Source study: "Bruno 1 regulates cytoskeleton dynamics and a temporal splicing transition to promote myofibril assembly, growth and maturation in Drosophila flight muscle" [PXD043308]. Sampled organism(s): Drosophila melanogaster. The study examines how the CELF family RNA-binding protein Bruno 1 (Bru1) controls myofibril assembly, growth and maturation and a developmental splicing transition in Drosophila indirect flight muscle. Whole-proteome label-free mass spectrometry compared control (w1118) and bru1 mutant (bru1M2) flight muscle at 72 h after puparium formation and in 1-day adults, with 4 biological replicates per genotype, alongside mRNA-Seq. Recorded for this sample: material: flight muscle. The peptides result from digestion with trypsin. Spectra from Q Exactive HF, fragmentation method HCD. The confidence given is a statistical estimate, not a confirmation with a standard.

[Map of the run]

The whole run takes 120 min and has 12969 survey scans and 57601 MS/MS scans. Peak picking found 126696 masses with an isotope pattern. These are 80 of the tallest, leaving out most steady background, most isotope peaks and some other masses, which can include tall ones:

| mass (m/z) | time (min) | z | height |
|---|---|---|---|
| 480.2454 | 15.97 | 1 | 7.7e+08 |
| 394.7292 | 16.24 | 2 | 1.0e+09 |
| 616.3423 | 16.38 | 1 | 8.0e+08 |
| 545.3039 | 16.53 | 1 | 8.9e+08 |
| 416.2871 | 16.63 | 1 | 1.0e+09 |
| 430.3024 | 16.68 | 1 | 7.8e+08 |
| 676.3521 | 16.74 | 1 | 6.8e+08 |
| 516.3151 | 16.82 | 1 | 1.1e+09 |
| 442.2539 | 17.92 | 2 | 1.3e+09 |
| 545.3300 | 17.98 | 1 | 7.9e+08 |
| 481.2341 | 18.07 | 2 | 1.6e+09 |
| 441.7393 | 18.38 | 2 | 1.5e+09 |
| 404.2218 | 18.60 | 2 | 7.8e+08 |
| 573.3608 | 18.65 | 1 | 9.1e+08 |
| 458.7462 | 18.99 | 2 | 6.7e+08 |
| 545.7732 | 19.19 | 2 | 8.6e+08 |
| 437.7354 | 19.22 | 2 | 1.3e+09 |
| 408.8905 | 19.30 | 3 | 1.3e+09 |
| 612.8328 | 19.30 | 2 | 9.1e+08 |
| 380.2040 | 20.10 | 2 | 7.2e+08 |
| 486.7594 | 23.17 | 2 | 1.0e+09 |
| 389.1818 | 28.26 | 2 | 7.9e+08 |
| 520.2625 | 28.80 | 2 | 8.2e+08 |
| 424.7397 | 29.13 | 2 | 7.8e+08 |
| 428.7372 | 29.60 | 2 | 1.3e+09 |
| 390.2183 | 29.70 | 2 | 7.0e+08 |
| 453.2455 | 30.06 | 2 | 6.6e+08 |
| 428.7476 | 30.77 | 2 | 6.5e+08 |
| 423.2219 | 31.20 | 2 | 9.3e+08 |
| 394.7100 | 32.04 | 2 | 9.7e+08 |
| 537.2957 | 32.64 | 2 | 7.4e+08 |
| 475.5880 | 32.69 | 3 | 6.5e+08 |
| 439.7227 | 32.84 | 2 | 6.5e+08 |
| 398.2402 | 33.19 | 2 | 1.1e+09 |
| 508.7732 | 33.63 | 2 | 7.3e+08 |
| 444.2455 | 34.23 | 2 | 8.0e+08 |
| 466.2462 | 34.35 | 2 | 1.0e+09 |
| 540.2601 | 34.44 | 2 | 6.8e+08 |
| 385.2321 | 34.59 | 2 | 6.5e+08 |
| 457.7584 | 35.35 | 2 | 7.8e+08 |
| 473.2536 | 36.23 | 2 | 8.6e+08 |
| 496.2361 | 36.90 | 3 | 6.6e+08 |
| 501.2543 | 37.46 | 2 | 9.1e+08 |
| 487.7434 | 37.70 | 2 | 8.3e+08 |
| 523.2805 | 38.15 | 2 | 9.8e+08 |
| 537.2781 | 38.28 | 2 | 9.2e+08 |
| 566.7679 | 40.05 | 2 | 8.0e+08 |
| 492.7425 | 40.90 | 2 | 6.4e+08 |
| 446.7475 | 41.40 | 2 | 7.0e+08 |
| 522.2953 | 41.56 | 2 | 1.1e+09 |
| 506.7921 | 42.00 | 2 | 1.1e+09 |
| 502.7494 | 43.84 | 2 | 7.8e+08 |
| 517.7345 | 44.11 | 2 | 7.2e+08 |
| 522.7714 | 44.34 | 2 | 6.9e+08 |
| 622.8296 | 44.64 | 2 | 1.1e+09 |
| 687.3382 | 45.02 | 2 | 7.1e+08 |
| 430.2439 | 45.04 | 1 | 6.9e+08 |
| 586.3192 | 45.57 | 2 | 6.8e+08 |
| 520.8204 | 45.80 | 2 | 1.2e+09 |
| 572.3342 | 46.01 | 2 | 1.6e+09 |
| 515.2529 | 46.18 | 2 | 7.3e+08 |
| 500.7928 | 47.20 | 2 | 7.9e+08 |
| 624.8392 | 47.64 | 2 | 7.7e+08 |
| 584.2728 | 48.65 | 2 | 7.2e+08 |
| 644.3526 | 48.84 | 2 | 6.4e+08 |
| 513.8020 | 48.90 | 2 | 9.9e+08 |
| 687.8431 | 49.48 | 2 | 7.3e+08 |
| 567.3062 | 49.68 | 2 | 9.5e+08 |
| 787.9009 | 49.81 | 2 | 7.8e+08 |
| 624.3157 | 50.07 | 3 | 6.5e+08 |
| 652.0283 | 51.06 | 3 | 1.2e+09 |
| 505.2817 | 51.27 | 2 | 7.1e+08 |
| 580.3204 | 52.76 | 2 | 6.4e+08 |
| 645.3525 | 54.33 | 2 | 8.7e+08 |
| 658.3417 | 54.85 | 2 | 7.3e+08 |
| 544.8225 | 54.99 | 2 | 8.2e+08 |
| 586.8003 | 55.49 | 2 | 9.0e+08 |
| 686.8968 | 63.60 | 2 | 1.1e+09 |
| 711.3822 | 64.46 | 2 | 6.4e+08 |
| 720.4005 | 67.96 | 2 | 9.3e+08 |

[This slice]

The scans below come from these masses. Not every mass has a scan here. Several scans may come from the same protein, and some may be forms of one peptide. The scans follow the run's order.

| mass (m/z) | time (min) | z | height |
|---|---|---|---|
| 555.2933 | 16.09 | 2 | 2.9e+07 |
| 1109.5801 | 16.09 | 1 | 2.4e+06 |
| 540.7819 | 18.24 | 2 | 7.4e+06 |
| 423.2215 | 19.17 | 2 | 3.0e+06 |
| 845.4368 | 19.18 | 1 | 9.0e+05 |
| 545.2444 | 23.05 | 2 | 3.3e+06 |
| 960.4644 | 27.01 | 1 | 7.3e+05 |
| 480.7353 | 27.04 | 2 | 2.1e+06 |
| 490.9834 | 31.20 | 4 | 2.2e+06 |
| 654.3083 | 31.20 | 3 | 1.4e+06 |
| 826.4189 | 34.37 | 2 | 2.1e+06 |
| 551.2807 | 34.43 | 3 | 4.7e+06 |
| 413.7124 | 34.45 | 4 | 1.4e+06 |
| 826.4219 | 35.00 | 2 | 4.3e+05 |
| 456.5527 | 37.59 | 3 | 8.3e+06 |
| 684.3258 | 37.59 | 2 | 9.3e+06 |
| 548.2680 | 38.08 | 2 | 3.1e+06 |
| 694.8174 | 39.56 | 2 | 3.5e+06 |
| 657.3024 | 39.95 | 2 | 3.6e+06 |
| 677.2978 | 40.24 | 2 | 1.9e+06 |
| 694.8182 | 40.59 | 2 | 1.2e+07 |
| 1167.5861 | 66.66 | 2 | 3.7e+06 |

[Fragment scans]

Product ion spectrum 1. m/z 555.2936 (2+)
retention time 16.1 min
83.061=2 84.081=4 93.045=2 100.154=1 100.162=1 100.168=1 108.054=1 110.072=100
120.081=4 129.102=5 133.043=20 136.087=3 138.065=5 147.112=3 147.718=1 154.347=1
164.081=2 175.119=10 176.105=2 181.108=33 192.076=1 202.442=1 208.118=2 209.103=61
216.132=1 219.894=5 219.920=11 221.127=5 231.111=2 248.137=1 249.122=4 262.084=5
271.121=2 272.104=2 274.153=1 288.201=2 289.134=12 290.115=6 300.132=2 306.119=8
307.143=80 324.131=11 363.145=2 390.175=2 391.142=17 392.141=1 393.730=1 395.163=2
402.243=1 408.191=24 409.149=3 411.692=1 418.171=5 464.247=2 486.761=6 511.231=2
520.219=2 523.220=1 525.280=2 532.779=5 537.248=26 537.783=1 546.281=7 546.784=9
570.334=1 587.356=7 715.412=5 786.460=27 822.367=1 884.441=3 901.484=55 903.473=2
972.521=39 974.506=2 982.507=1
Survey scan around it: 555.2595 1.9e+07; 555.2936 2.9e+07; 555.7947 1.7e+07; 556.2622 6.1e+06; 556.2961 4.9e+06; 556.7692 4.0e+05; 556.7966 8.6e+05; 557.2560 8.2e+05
Fragment ions: y(1) at 175.12, y(2) at 288.20, y(3) at 402.24, y(4) at 587.36, y(5) at 715.41, y(6) at 786.46, y(6)^2 at 393.73, y(7) at 901.48, y(8) at 972.52, y(8)^2 at 486.76, b(2) at 209.10, b(3) at 324.13, b(4) at 395.16, b(5) at 523.22, b(7) at 822.37, b(7)^2 at 411.69, y(4)-17 at 570.33, y(7)-17 at 884.44, b(3)-18 at 306.12, a(2) at 181.11, precursor-18^2 at 546.28, precursor-17^2 at 546.78, H immonium at 110.07
Suggested sequence: HADAQK[Carbamidomethyl]NLR [high]
From: Myosin heavy chain, muscle (Mhc, P05661)

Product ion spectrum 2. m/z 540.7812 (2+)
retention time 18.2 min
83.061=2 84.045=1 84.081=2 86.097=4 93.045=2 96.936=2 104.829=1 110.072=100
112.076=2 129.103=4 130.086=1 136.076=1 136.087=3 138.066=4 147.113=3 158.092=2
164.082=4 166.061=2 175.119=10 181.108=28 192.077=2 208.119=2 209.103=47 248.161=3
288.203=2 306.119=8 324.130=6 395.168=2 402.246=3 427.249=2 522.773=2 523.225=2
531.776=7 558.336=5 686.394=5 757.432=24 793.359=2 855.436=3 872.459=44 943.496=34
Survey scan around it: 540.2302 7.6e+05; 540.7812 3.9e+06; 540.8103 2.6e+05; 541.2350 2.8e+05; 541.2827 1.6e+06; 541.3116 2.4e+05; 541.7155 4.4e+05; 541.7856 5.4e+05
Relative to scan 1, this peptide measures about 29.02 Da lighter. The peaks in common include scan 1's b(2), b(3), b(4), b(5), y(1), y(2) and y(3). Moved by the same mass: that scan's b(7) to 793.36, y(4) to 558.34, y(5) to 686.39, y(6) to 757.43, y(7) to 872.46.
Fragment ions: y(1) at 175.12, y(2) at 288.20, y(3) at 402.25, y(4) at 558.34, y(5) at 686.39, y(6) at 757.43, y(7) at 872.46, y(8) at 943.50, b(2) at 209.10, b(3) at 324.13, b(4) at 395.17, b(5) at 523.23, b(7) at 793.36, y(1)-17 at 158.09, y(7)-17 at 855.44, b(3)-18 at 306.12, a(2) at 181.11, precursor-18^2 at 531.78, Q-17 immonium at 84.05, L/I immonium at 86.10, H immonium at 110.07
Suggested sequence: HADAQK[Formyl]NLR [high]
From: Myosin heavy chain, muscle (Mhc, P05661)

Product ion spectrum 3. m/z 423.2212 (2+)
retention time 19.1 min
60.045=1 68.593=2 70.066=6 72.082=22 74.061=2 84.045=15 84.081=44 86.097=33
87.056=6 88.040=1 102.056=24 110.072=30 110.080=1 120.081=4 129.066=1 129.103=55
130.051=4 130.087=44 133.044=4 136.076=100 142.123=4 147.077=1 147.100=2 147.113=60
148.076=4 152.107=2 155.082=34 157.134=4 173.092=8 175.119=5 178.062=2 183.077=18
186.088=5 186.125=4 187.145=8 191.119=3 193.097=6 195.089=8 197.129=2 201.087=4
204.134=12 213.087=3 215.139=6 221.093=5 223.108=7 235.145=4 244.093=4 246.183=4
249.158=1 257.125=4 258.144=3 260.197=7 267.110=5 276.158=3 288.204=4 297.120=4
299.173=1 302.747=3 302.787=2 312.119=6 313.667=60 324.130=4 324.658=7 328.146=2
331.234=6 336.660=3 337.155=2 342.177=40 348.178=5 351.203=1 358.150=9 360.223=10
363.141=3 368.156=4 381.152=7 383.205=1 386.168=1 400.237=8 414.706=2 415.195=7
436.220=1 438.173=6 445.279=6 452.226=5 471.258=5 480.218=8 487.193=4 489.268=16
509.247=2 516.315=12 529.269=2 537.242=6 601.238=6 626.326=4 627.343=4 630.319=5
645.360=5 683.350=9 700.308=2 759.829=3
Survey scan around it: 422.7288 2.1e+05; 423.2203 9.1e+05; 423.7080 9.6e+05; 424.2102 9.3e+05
Fragment ions: y(1) at 147.11, y(2) at 260.20, y(3) at 331.23, y(4) at 445.28, y(5) at 516.32, y(6) at 645.36, b(2) at 201.09, y(1)-18 at 129.10, y(1)-17 at 130.09, y(6)-18 at 627.34, b(2)-18 at 183.08, b(3)-18 at 312.12, a(1) at 102.06, a(2) at 173.09, precursor-17^2 at 414.71, internal ANA at 257.13, internal NAL at 299.17, internal AEAN at 386.17, E-18 immonium at 84.05, K-17 immonium at 84.08, L/I immonium at 86.10, N immonium at 87.06
Suggested sequence: EAEANALK [very high]
From: Myosin heavy chain, muscle (Mhc, P05661)

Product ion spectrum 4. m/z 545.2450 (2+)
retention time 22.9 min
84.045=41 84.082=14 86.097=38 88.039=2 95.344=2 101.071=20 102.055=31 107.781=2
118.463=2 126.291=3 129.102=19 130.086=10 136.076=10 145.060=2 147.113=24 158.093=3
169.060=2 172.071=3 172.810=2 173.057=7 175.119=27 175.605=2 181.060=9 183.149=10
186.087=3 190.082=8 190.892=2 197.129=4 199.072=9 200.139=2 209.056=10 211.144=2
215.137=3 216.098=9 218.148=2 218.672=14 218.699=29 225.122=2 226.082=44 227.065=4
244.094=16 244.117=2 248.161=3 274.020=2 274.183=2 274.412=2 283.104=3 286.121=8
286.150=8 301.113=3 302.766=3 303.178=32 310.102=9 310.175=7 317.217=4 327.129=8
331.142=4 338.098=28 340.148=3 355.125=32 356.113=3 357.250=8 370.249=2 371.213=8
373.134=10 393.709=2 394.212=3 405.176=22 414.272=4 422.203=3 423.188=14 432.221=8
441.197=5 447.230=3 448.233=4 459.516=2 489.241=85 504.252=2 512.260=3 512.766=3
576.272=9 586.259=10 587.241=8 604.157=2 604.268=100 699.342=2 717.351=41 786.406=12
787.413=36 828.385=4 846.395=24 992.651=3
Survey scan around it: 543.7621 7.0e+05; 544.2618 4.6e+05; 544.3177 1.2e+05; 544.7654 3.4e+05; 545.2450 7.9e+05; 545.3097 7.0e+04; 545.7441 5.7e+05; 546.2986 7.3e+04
Fragment ions: y(1) at 175.12, y(2) at 303.18, y(3) at 432.22, y(4) at 489.24, y(5) at 604.27, y(6) at 717.35, y(7) at 846.40, b(2) at 244.09, b(3) at 373.13, y(1)-17 at 158.09, y(2)-17 at 286.15, y(5)-18 at 586.26, y(5)-17 at 587.24, y(6)-18 at 699.34, y(7)-18 at 828.39, b(2)-18 at 226.08, b(2)-17 at 227.07, b(3)-18 at 355.13, a(1) at 102.06, a(2) at 216.10, internal DG-28 at 145.06, internal DG at 173.06, E-18 immonium at 84.05, L/I immonium at 86.10, D immonium at 88.04, Q immonium at 101.07
Suggested sequence: ENELDGEQR [very high]
From: Myosin heavy chain, muscle (Mhc, P05661)

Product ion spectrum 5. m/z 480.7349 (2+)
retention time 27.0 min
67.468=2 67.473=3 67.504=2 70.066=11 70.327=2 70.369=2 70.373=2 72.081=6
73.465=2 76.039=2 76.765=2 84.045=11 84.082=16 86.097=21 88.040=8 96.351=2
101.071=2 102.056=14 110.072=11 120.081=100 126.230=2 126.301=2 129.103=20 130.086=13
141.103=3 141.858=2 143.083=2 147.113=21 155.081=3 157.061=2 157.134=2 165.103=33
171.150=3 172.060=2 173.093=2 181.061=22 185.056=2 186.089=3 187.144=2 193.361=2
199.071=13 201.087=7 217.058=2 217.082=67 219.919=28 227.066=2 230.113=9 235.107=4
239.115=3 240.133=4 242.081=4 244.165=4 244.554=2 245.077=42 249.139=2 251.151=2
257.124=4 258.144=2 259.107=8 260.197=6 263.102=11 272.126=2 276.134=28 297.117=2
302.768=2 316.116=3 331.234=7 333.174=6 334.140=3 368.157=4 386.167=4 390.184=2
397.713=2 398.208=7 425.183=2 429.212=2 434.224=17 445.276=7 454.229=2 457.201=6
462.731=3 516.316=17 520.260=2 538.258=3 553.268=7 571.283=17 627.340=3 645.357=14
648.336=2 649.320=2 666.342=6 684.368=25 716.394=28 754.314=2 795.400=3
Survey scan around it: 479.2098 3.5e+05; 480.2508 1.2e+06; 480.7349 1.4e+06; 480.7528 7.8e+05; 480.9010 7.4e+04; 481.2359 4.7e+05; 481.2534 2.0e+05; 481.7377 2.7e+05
Compared with scan 3, the neutral mass is about 115.03 Da heavier. Recurring here: that scan's y(1), y(2), y(3), y(4), y(5) and y(6). Moved by the same mass: scan 3's b(2) to 316.12 (b(3) here).
Fragment ions: y(1) at 147.11, y(2) at 260.20, y(3) at 331.23, y(4) at 445.28, y(5) at 516.32, y(6) at 645.36, y(7) at 716.39, b(2) at 245.08, b(3) at 316.12, y(1)-18 at 129.10, y(1)-17 at 130.09, y(6)-18 at 627.34, b(2)-18 at 227.07, a(1) at 88.04, a(2) at 217.08, internal ANA at 257.12, internal AEA at 272.13, internal AEAN at 386.17, E-18 immonium at 84.05, K-17 immonium at 84.08, L/I immonium at 86.10, E immonium at 102.06
Suggested sequence: DEAEANALK [very high]
From: Myosin heavy chain, muscle (Mhc, P05661)

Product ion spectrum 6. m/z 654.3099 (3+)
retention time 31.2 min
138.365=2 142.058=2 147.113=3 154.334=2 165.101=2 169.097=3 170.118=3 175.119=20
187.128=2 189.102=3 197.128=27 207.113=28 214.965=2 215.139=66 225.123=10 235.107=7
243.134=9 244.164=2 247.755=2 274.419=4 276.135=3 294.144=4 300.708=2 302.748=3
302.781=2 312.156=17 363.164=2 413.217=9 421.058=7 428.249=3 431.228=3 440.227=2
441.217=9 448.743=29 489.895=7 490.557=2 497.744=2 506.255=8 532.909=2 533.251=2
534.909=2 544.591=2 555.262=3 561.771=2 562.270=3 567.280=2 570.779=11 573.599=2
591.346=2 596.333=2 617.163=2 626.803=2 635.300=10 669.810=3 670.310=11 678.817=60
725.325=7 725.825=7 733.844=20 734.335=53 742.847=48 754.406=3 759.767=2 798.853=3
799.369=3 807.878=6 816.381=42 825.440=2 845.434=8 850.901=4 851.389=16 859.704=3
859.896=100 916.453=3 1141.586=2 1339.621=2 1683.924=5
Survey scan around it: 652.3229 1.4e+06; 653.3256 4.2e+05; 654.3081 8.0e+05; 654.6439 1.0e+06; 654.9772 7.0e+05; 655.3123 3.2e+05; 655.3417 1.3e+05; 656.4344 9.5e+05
Fragment ions: y(1) at 175.12, y(3) at 441.22, y(4) at 555.26, y(6)^2 at 448.74, y(7)^2 at 506.26, y(8)^2 at 570.78, y(9)^2 at 635.30, y(10)^2 at 678.82, y(11)^2 at 742.85, y(12)^2 at 816.38, y(12)^3 at 544.59, y(13)^2 at 859.90, y(13)^3 at 573.60, b(2) at 243.13, y(6)-17^2 at 440.23, y(7)-17^2 at 497.74, y(8)-18^2 at 561.77, y(8)-17^2 at 562.27, y(10)-18^2 at 669.81, y(11)-18^2 at 733.84, y(11)-17^2 at 734.34, y(13)-17^2 at 851.39, b(2)-18 at 225.12, b(3)-18 at 312.16, a(2) at 215.14, internal SF-28 at 207.11, internal SF at 235.11, internal FQ at 276.14, internal SFQ at 363.16
Suggested sequence: ELSFQSEEDRK[Carbamidomethyl]NHER [moderate]
From: Myosin heavy chain, muscle (Mhc, P05661), if the peptide is right

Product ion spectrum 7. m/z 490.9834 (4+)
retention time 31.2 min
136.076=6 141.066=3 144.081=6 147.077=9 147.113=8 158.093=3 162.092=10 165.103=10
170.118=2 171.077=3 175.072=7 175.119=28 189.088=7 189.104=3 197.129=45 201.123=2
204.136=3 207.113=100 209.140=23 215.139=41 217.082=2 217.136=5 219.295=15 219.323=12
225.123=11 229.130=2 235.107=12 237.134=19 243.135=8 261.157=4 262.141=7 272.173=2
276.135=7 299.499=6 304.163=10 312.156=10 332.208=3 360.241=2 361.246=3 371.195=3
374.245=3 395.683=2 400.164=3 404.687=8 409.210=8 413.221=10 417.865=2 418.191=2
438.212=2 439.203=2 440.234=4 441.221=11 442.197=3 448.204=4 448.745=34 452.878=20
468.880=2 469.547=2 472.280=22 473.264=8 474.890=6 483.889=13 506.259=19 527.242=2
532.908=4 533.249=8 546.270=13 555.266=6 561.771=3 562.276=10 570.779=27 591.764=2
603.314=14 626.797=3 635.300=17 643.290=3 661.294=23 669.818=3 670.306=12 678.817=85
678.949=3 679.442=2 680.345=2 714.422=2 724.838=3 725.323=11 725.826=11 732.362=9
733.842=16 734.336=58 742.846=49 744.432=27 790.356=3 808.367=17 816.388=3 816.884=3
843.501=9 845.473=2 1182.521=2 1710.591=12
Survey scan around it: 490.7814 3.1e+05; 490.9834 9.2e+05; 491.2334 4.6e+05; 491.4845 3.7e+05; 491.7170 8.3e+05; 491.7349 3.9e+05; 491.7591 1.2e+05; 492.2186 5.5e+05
Fragment ions: y(1) at 175.12, y(2) at 304.16, y(3) at 441.22, y(4) at 555.27, y(6)^2 at 448.75, y(6)^3 at 299.50, y(7)^2 at 506.26, y(8)^2 at 570.78, y(9)^2 at 635.30, y(10)^2 at 678.82, y(10)^3 at 452.88, y(11)^2 at 742.85, y(12)^2 at 816.39, b(2) at 243.14, y(1)-17 at 158.09, y(6)-17^2 at 440.23, y(8)-18^2 at 561.77, y(10)-18^2 at 669.82, y(10)-17^2 at 670.31, y(11)-18^2 at 733.84, y(11)-17^2 at 734.34, b(2)-18 at 225.12, b(3)-18 at 312.16, a(2) at 215.14, internal SE-28 at 189.09, internal LS at 201.12, internal SF-28 at 207.11, internal SE at 217.08, internal SF at 235.11, internal FQ at 276.14, y(12)^2+i at 816.88
Suggested sequence: ELSFQSEEDRK[Carbamidomethyl]NHER [moderate]
From: Myosin heavy chain, muscle (Mhc, P05661), if the peptide is right

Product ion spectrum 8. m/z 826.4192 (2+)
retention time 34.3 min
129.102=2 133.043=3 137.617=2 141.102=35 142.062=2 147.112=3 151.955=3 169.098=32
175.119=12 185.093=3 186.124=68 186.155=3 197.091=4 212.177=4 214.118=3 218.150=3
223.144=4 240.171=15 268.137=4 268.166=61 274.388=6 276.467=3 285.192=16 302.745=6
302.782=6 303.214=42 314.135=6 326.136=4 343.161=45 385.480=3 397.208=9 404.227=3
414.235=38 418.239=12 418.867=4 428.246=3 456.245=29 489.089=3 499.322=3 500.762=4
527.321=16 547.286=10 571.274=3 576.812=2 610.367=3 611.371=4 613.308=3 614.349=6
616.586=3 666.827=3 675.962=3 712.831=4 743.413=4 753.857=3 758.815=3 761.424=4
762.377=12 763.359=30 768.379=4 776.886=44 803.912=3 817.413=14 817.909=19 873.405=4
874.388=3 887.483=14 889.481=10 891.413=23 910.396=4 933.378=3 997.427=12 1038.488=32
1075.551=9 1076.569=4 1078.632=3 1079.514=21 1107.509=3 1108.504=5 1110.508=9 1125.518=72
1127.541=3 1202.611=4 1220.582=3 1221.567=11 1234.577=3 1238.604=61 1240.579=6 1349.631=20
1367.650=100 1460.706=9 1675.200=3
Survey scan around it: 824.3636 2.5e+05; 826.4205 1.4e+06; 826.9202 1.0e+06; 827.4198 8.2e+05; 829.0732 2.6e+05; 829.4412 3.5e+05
Fragment ions: y(1) at 147.11, y(2) at 303.21, y(3) at 418.24, y(4) at 547.29, y(6) at 763.36, y(7) at 891.41, y(8) at 1038.49, y(9) at 1125.52, y(10) at 1238.60, y(11) at 1367.65, y(12)^2 at 776.89, b(2) at 285.19, b(3) at 414.24, b(4) at 527.32, b(5) at 614.35, b(6) at 761.42, b(7) at 889.48, b(10) at 1234.58, b(11) at 1349.63, y(1)-18 at 129.10, y(7)-18 at 873.41, y(7)-17 at 874.39, y(9)-18 at 1107.51, y(9)-17 at 1108.50, y(10)-18 at 1220.58, y(10)-17 at 1221.57, y(12)-17^2 at 768.38, b(2)-17 at 268.17, b(3)-17 at 397.21, b(6)-18 at 743.41, a(4) at 499.32, precursor-18^2 at 817.41, precursor-17^2 at 817.91
Suggested sequence: VK[Carbamidomethyl]ELSFQSEEDRK [moderate]
From: Myosin heavy chain, muscle (Mhc, P05661), if the peptide is right

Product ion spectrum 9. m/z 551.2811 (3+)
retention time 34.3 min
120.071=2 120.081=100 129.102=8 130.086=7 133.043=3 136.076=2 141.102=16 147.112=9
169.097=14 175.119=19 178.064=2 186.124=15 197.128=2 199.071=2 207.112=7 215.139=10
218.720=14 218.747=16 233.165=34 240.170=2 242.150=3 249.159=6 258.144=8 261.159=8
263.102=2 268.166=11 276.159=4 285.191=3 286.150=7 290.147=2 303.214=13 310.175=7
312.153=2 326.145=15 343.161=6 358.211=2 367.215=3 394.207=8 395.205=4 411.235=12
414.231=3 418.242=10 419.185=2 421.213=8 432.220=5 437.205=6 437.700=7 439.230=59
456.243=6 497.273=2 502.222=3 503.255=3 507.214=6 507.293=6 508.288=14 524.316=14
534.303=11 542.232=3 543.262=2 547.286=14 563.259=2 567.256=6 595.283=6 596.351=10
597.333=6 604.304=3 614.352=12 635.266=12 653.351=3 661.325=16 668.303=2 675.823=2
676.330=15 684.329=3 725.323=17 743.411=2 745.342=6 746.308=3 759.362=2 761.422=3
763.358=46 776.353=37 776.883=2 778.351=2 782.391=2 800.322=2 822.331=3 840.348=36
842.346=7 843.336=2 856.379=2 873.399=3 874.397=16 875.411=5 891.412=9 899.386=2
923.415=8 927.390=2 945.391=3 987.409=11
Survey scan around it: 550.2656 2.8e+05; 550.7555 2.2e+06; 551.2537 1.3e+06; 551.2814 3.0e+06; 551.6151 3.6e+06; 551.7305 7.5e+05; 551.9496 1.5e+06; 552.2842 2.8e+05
Fragment ions: y(1) at 147.11, y(2) at 303.21, y(3) at 418.24, y(4) at 547.29, y(5) at 676.33, y(6) at 763.36, y(7) at 891.41, y(9)^2 at 563.26, y(11)^2 at 684.33, y(12)^2 at 776.88, b(2) at 285.19, b(3) at 414.23, b(5) at 614.35, b(6) at 761.42, y(1)-18 at 129.10, y(1)-17 at 130.09, y(6)-18 at 745.34, y(7)-18 at 873.40, y(7)-17 at 874.40, y(7)-18^2 at 437.21, y(7)-17^2 at 437.70, y(11)-17^2 at 675.82, b(2)-17 at 268.17, b(5)-18 at 596.35, b(5)-17 at 597.33, b(6)-18 at 743.41, F immonium at 120.08
Suggested sequence: VK[Carbamidomethyl]ELSFQSEEDRK [high]; alternatively [Carbamidomethyl]-VKELSFQSEEDRK [very low]
From: Myosin heavy chain, muscle (Mhc, P05661)

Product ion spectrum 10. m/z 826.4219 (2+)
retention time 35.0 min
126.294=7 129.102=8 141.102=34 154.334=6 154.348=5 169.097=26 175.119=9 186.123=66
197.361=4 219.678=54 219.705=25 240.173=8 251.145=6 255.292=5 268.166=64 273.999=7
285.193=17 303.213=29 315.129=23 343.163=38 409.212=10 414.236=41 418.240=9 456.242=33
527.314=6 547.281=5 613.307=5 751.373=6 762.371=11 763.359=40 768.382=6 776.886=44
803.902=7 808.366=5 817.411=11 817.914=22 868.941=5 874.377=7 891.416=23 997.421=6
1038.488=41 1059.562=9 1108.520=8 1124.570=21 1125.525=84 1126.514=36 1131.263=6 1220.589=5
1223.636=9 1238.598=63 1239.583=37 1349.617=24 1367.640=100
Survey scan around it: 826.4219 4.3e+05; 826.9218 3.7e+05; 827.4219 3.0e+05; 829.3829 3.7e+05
The same neutral mass as scan 9, in a different charge state. Shared peaks include that scan's b(2), b(3), y(2), y(3), y(4), y(6), y(7) and y(12)^2.
Fragment ions: y(2) at 303.21, y(3) at 418.24, y(4) at 547.28, y(6) at 763.36, y(7) at 891.42, y(8) at 1038.49, y(9) at 1125.53, y(10) at 1238.60, y(11) at 1367.64, y(12)^2 at 776.89, b(2) at 285.19, b(3) at 414.24, b(4) at 527.31, b(11) at 1349.62, y(1)-18 at 129.10, y(7)-17 at 874.38, y(10)-18 at 1220.59, y(12)-17^2 at 768.38, b(2)-17 at 268.17, precursor-18^2 at 817.41, precursor-17^2 at 817.91
Suggested sequence: VK[Carbamidomethyl]ELSFQSEEDRK [moderate]
From: Myosin heavy chain, muscle (Mhc, P05661), if the peptide is right

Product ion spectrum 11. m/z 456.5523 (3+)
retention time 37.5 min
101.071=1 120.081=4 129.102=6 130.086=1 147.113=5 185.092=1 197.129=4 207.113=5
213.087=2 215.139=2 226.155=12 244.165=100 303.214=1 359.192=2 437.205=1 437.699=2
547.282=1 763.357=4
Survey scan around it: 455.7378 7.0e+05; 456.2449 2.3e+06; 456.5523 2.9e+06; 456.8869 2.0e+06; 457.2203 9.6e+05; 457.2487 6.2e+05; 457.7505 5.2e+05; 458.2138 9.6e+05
Compared with scan 9, this peptide measures about 284.19 Da lighter. Shared peaks include that scan's y(1), y(2), y(4) and y(6).
Fragment ions: y(1) at 147.11, y(2) at 303.21, y(4) at 547.28, y(6) at 763.36, y(1)-18 at 129.10, y(1)-17 at 130.09, y(7)-18^2 at 437.21, y(7)-17^2 at 437.70, a(2) at 215.14, Q immonium at 101.07, F immonium at 120.08
Suggested sequence: ELSFQSEEDRK [high]
From: Myosin heavy chain, muscle (Mhc, P05661)

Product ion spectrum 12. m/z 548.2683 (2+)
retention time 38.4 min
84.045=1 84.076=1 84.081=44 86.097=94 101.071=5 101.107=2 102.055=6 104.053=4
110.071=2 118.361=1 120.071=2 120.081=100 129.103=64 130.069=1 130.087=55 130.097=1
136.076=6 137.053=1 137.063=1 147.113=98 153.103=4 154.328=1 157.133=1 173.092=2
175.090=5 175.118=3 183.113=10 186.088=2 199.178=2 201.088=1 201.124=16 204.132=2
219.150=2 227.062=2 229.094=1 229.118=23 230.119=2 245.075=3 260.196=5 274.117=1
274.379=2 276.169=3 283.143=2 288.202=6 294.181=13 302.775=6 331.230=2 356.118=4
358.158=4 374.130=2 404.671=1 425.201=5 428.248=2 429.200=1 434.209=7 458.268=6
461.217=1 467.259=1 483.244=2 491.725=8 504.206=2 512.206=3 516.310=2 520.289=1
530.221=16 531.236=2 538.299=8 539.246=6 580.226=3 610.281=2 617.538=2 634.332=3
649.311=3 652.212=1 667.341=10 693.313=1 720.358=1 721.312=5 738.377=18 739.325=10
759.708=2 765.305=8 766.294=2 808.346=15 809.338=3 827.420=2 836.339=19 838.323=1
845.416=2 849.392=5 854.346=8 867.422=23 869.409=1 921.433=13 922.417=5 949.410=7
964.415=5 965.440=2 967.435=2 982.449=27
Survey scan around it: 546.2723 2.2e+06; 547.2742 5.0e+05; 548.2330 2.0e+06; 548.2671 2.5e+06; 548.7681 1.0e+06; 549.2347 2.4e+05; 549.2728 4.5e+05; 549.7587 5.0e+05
Against scan 5, the neutral mass is about 135.07 Da heavier. Recurring here: scan 5's y(1), y(2), y(3) and y(5).
Fragment ions: y(1) at 147.11, y(2) at 260.20, y(3) at 331.23, y(5) at 516.31, y(6) at 667.34, y(7) at 738.38, y(8) at 867.42, y(8)^2 at 434.21, y(9) at 982.45, y(9)^2 at 491.73, b(2) at 229.12, b(3) at 358.16, b(4) at 429.20, b(5) at 580.23, b(7) at 765.31, b(8) at 836.34, b(9) at 949.41, y(1)-18 at 129.10, y(1)-17 at 130.09, y(4)-17 at 428.25, y(7)-18 at 720.36, y(8)-18 at 849.39, y(8)-18^2 at 425.20, a(2) at 201.12, a(8) at 808.35, a(9) at 921.43, internal EA-28 at 173.09, internal AN at 186.09, internal EA at 201.09, internal DE at 245.08, E-18 immonium at 84.05, K-17 immonium at 84.08, L/I immonium at 86.10, K immonium at 101.11, E immonium at 102.06, b(2)+i at 230.12
Suggested sequence: LDEAEANALK plus a sodium ion in place of a proton (+21.982 Da), site not determined [high]
From: Myosin heavy chain, muscle (Mhc, P05661)

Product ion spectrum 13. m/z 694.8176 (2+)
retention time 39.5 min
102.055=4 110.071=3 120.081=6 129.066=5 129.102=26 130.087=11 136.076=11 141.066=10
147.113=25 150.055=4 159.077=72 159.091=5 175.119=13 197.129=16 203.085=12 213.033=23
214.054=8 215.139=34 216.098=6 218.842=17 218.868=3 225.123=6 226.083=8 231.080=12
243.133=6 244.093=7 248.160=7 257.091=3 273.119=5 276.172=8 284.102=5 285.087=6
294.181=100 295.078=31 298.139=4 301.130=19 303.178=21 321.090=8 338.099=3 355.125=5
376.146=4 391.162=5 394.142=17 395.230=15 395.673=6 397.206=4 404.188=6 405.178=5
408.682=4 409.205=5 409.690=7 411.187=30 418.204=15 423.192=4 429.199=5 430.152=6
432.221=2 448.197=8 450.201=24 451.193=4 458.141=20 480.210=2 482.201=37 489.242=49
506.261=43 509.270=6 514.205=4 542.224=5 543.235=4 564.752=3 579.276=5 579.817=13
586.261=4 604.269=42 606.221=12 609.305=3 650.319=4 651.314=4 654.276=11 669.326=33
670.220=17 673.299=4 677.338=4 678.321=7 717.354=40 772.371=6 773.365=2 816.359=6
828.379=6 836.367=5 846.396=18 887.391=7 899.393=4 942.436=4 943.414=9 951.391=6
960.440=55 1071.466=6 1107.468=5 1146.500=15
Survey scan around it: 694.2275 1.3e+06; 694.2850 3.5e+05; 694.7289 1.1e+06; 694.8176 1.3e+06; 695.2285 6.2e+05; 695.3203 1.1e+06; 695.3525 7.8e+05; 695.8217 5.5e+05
Relative to scan 4, this peptide measures about 299.15 Da heavier. Shared peaks include scan 4's y(1), y(2), y(3), y(4), y(5), y(6) and y(7).
Fragment ions: y(1) at 175.12, y(2) at 303.18, y(3) at 432.22, y(4) at 489.24, y(5) at 604.27, y(6) at 717.35, y(7) at 846.40, y(8) at 960.44, y(9) at 1146.50, b(2) at 243.13, b(3) at 429.20, y(5)-18 at 586.26, y(7)-18 at 828.38, y(8)-18 at 942.44, y(8)-17 at 943.41, y(9)-18^2 at 564.75, b(2)-18 at 225.12, b(3)-18 at 411.19, b(5)-18 at 654.28, a(1) at 102.06, a(2) at 215.14
Suggested sequence: ELE[Carbamidomethyl]NELDGEQR [high]
From: Myosin heavy chain, muscle (Mhc, P05661)

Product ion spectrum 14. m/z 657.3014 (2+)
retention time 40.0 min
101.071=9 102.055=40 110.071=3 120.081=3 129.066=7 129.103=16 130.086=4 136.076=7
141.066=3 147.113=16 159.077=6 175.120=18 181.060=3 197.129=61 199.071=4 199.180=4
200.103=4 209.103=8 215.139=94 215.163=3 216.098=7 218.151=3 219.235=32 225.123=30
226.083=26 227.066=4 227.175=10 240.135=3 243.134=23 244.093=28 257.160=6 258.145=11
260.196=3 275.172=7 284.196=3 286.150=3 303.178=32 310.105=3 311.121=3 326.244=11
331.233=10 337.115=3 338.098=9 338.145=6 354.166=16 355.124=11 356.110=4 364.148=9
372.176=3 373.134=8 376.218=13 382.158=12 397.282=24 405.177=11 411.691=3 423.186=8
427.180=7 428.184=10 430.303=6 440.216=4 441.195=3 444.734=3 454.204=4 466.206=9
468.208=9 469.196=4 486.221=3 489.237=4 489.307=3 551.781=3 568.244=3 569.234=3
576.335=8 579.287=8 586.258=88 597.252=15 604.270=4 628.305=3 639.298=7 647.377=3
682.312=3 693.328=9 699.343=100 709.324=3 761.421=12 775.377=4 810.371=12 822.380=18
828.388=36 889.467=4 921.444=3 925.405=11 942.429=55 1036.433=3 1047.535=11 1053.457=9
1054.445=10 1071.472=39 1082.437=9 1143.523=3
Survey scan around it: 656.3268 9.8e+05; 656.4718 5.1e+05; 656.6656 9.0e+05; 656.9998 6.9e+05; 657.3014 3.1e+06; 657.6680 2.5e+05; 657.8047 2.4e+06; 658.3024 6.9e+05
Compared with scan 13, this peptide measures about 75.03 Da lighter. Recurring here: scan 13's b(2), y(1), y(2) and y(4). Moved by the same mass: scan 13's y(9) to 1071.47.
Fragment ions: y(1) at 175.12, y(2) at 303.18, y(4) at 489.24, y(5) at 586.26, y(6) at 699.34, y(7) at 828.39, y(8) at 942.43, y(9) at 1071.47, b(2) at 243.13, b(3) at 372.18, b(4) at 486.22, y(2)-17 at 286.15, y(5)-18 at 568.24, y(5)-17 at 569.23, y(6)-17 at 682.31, y(7)-18 at 810.37, y(8)-17 at 925.41, y(9)-18 at 1053.46, y(9)-17 at 1054.45, b(2)-18 at 225.12, b(3)-18 at 354.17, b(4)-18 at 468.21, b(4)-17 at 469.20, b(5)-18 at 597.25, a(1) at 102.06, a(2) at 215.14, internal EN-28 at 216.10, internal EN-18 at 226.08, internal EN at 244.09, internal ENE-18 at 355.12, internal ENE at 373.13, Q immonium at 101.07
Suggested sequence: ELENELD[Dehydrated]GEQR [low]; alternatively ELENELDGE[Dehydrated]QR [very low]
From: Myosin heavy chain, muscle (Mhc, P05661)

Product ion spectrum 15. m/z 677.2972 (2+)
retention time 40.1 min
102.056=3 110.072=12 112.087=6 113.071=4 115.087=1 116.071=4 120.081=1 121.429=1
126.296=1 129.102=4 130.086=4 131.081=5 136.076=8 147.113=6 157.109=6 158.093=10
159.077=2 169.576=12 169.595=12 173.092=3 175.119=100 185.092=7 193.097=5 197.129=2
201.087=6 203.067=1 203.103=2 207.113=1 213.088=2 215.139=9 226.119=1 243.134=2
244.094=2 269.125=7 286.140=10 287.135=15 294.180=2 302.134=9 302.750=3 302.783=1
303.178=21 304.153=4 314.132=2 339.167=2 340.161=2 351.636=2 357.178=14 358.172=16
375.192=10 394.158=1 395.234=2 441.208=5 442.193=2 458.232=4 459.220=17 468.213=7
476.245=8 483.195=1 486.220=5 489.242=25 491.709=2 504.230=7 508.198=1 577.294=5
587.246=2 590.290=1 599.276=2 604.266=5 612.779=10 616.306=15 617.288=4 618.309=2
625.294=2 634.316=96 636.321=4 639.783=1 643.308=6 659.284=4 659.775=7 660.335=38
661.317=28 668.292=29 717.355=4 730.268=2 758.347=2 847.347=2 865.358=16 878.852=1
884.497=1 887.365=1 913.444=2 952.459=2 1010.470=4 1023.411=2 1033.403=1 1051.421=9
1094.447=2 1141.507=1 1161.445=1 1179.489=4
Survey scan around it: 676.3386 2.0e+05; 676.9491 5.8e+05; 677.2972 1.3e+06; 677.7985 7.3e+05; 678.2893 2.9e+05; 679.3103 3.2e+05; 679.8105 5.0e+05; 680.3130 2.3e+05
Against scan 13, the neutral mass is about 35.04 Da lighter. The peaks in common include that scan's b(2), y(1), y(2), y(4), y(5) and y(6). Shifted by that mass: scan 13's b(3) to 394.16.
Fragment ions: y(1) at 175.12, y(2) at 303.18, y(4) at 489.24, y(5) at 604.27, y(6) at 717.36, y(10)^2 at 612.78, b(2) at 243.13, b(3) at 394.16, b(4) at 508.20, b(7) at 865.36, b(9) at 1051.42, b(10) at 1179.49, y(1)-18 at 157.11, y(1)-17 at 158.09, y(5)-17 at 587.25, y(9)-17 at 1094.45, b(7)-18 at 847.35, b(9)-18 at 1033.40, a(1) at 102.06, a(2) at 215.14, precursor-18^2 at 668.29, internal LDG at 286.14, internal NEL-18 at 339.17, internal NEL at 357.18, R-17 immonium at 112.09
Suggested sequence: ELENELDGEQR plus a sodium ion in place of a proton (+21.982 Da), site not determined [high]
From: Myosin heavy chain, muscle (Mhc, P05661)

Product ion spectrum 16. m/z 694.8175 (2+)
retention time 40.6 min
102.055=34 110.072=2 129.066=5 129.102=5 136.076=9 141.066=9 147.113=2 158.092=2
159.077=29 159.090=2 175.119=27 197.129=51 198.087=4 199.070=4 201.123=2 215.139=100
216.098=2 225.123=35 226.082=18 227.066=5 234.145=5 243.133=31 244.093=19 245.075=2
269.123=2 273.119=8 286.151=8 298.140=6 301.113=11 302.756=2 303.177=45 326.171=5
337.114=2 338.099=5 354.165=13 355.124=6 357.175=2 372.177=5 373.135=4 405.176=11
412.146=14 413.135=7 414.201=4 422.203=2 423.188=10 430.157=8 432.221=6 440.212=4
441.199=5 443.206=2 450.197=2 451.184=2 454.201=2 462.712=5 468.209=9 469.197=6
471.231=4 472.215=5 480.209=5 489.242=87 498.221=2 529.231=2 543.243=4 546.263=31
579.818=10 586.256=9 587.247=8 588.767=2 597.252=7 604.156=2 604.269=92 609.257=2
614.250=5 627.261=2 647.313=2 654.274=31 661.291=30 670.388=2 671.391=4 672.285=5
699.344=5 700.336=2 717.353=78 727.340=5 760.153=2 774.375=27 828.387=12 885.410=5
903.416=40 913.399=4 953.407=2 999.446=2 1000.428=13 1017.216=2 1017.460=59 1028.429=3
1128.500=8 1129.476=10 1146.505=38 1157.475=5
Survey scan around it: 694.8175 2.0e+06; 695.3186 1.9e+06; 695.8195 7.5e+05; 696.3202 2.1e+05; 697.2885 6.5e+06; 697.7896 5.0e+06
The same precursor as scan 13. A modification may sit on another residue here, which would move the fragments between the two sites. Recurring here: scan 13's b(2), y(1), y(2), y(3), y(4), y(5), y(6) and y(9).
Fragment ions: y(1) at 175.12, y(2) at 303.18, y(3) at 432.22, y(4) at 489.24, y(5) at 604.27, y(6) at 717.35, y(7) at 903.42, y(8) at 1017.46, y(9) at 1146.51, b(2) at 243.13, b(3) at 372.18, b(5) at 672.29, y(1)-17 at 158.09, y(2)-17 at 286.15, y(4)-18 at 471.23, y(4)-17 at 472.22, y(5)-18 at 586.26, y(5)-17 at 587.25, y(6)-18 at 699.34, y(7)-18 at 885.41, y(7)-18^2 at 443.21, y(8)-18 at 999.45, y(8)-17 at 1000.43, y(9)-18 at 1128.50, y(9)-17 at 1129.48, b(2)-18 at 225.12, b(3)-18 at 354.17, b(4)-18 at 468.21, b(4)-17 at 469.20, b(5)-18 at 654.27, a(1) at 102.06, a(2) at 215.14, internal EN-28 at 216.10, internal EN-18 at 226.08, internal EN at 244.09, internal NE[Carbamidomethyl]-28 at 273.12, internal NE[Carbamidomethyl] at 301.11, internal LEN at 357.18, internal ENE[Carbamidomethyl]-18 at 412.15, internal NE[Carbamidomethyl]L at 414.20, internal ENE[Carbamidomethyl] at 430.16, internal LENE[Carbamidomethyl] at 543.24
Suggested sequence: ELENE[Carbamidomethyl]LDGEQR [moderate]
From: Myosin heavy chain, muscle (Mhc, P05661), if the peptide is right

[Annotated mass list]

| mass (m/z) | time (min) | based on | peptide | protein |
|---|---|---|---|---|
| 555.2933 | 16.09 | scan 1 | HADAQK[Carbamidomethyl]NLR | Mhc |
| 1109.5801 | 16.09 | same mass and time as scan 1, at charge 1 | HADAQK[Carbamidomethyl]NLR | Mhc |
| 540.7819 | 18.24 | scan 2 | HADAQK[Formyl]NLR | Mhc |
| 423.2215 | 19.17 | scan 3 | EAEANALK | Mhc |
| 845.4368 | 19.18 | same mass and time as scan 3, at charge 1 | EAEANALK | Mhc |
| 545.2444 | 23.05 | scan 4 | ENELDGEQR | Mhc |
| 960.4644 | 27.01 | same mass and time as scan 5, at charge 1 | DEAEANALK | Mhc |
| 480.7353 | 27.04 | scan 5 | DEAEANALK | Mhc |
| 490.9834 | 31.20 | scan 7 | ELSFQSEEDRK[Carbamidomethyl]NHER (uncertain) | Mhc, if the peptide is right |
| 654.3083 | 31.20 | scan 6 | ELSFQSEEDRK[Carbamidomethyl]NHER (uncertain) | Mhc, if the peptide is right |
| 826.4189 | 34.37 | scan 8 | VK[Carbamidomethyl]ELSFQSEEDRK (uncertain) | Mhc, if the peptide is right |
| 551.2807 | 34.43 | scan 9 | VK[Carbamidomethyl]ELSFQSEEDRK (site uncertain) | Mhc |
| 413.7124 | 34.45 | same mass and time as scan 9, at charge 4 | VK[Carbamidomethyl]ELSFQSEEDRK (site uncertain) | Mhc |
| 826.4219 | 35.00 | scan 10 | VK[Carbamidomethyl]ELSFQSEEDRK (uncertain) | Mhc, if the peptide is right |
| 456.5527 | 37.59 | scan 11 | ELSFQSEEDRK | Mhc |
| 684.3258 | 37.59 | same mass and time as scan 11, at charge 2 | ELSFQSEEDRK | Mhc |
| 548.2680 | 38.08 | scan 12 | LDEAEANALK and a sodium ion in place of a proton (+21.982 Da), position not fixed by the fragments | Mhc |
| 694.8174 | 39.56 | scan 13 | ELE[Carbamidomethyl]NELDGEQR | Mhc |
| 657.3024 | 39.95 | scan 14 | ELENELD[Dehydrated]GEQR (site uncertain) | Mhc |
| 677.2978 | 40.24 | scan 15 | ELENELDGEQR, carrying a sodium ion in place of a proton (+21.982 Da) at an undetermined site | Mhc |
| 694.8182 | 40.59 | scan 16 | ELENE[Carbamidomethyl]LDGEQR (uncertain) | Mhc, if the peptide is right |
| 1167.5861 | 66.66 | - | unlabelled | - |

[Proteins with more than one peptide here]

- Scans 1, 2, 3, 4, 5, 9, 11, 12, 13, 14 and 15: 8 peptides of Myosin heavy chain, muscle (Mhc, P05661). These scans cover residues 1796-1805, 1820-1830, 1832-1840 and 1846-1858 of its 1962 residues. Scans 6, 7, 8, 10 and 16 may belong here too.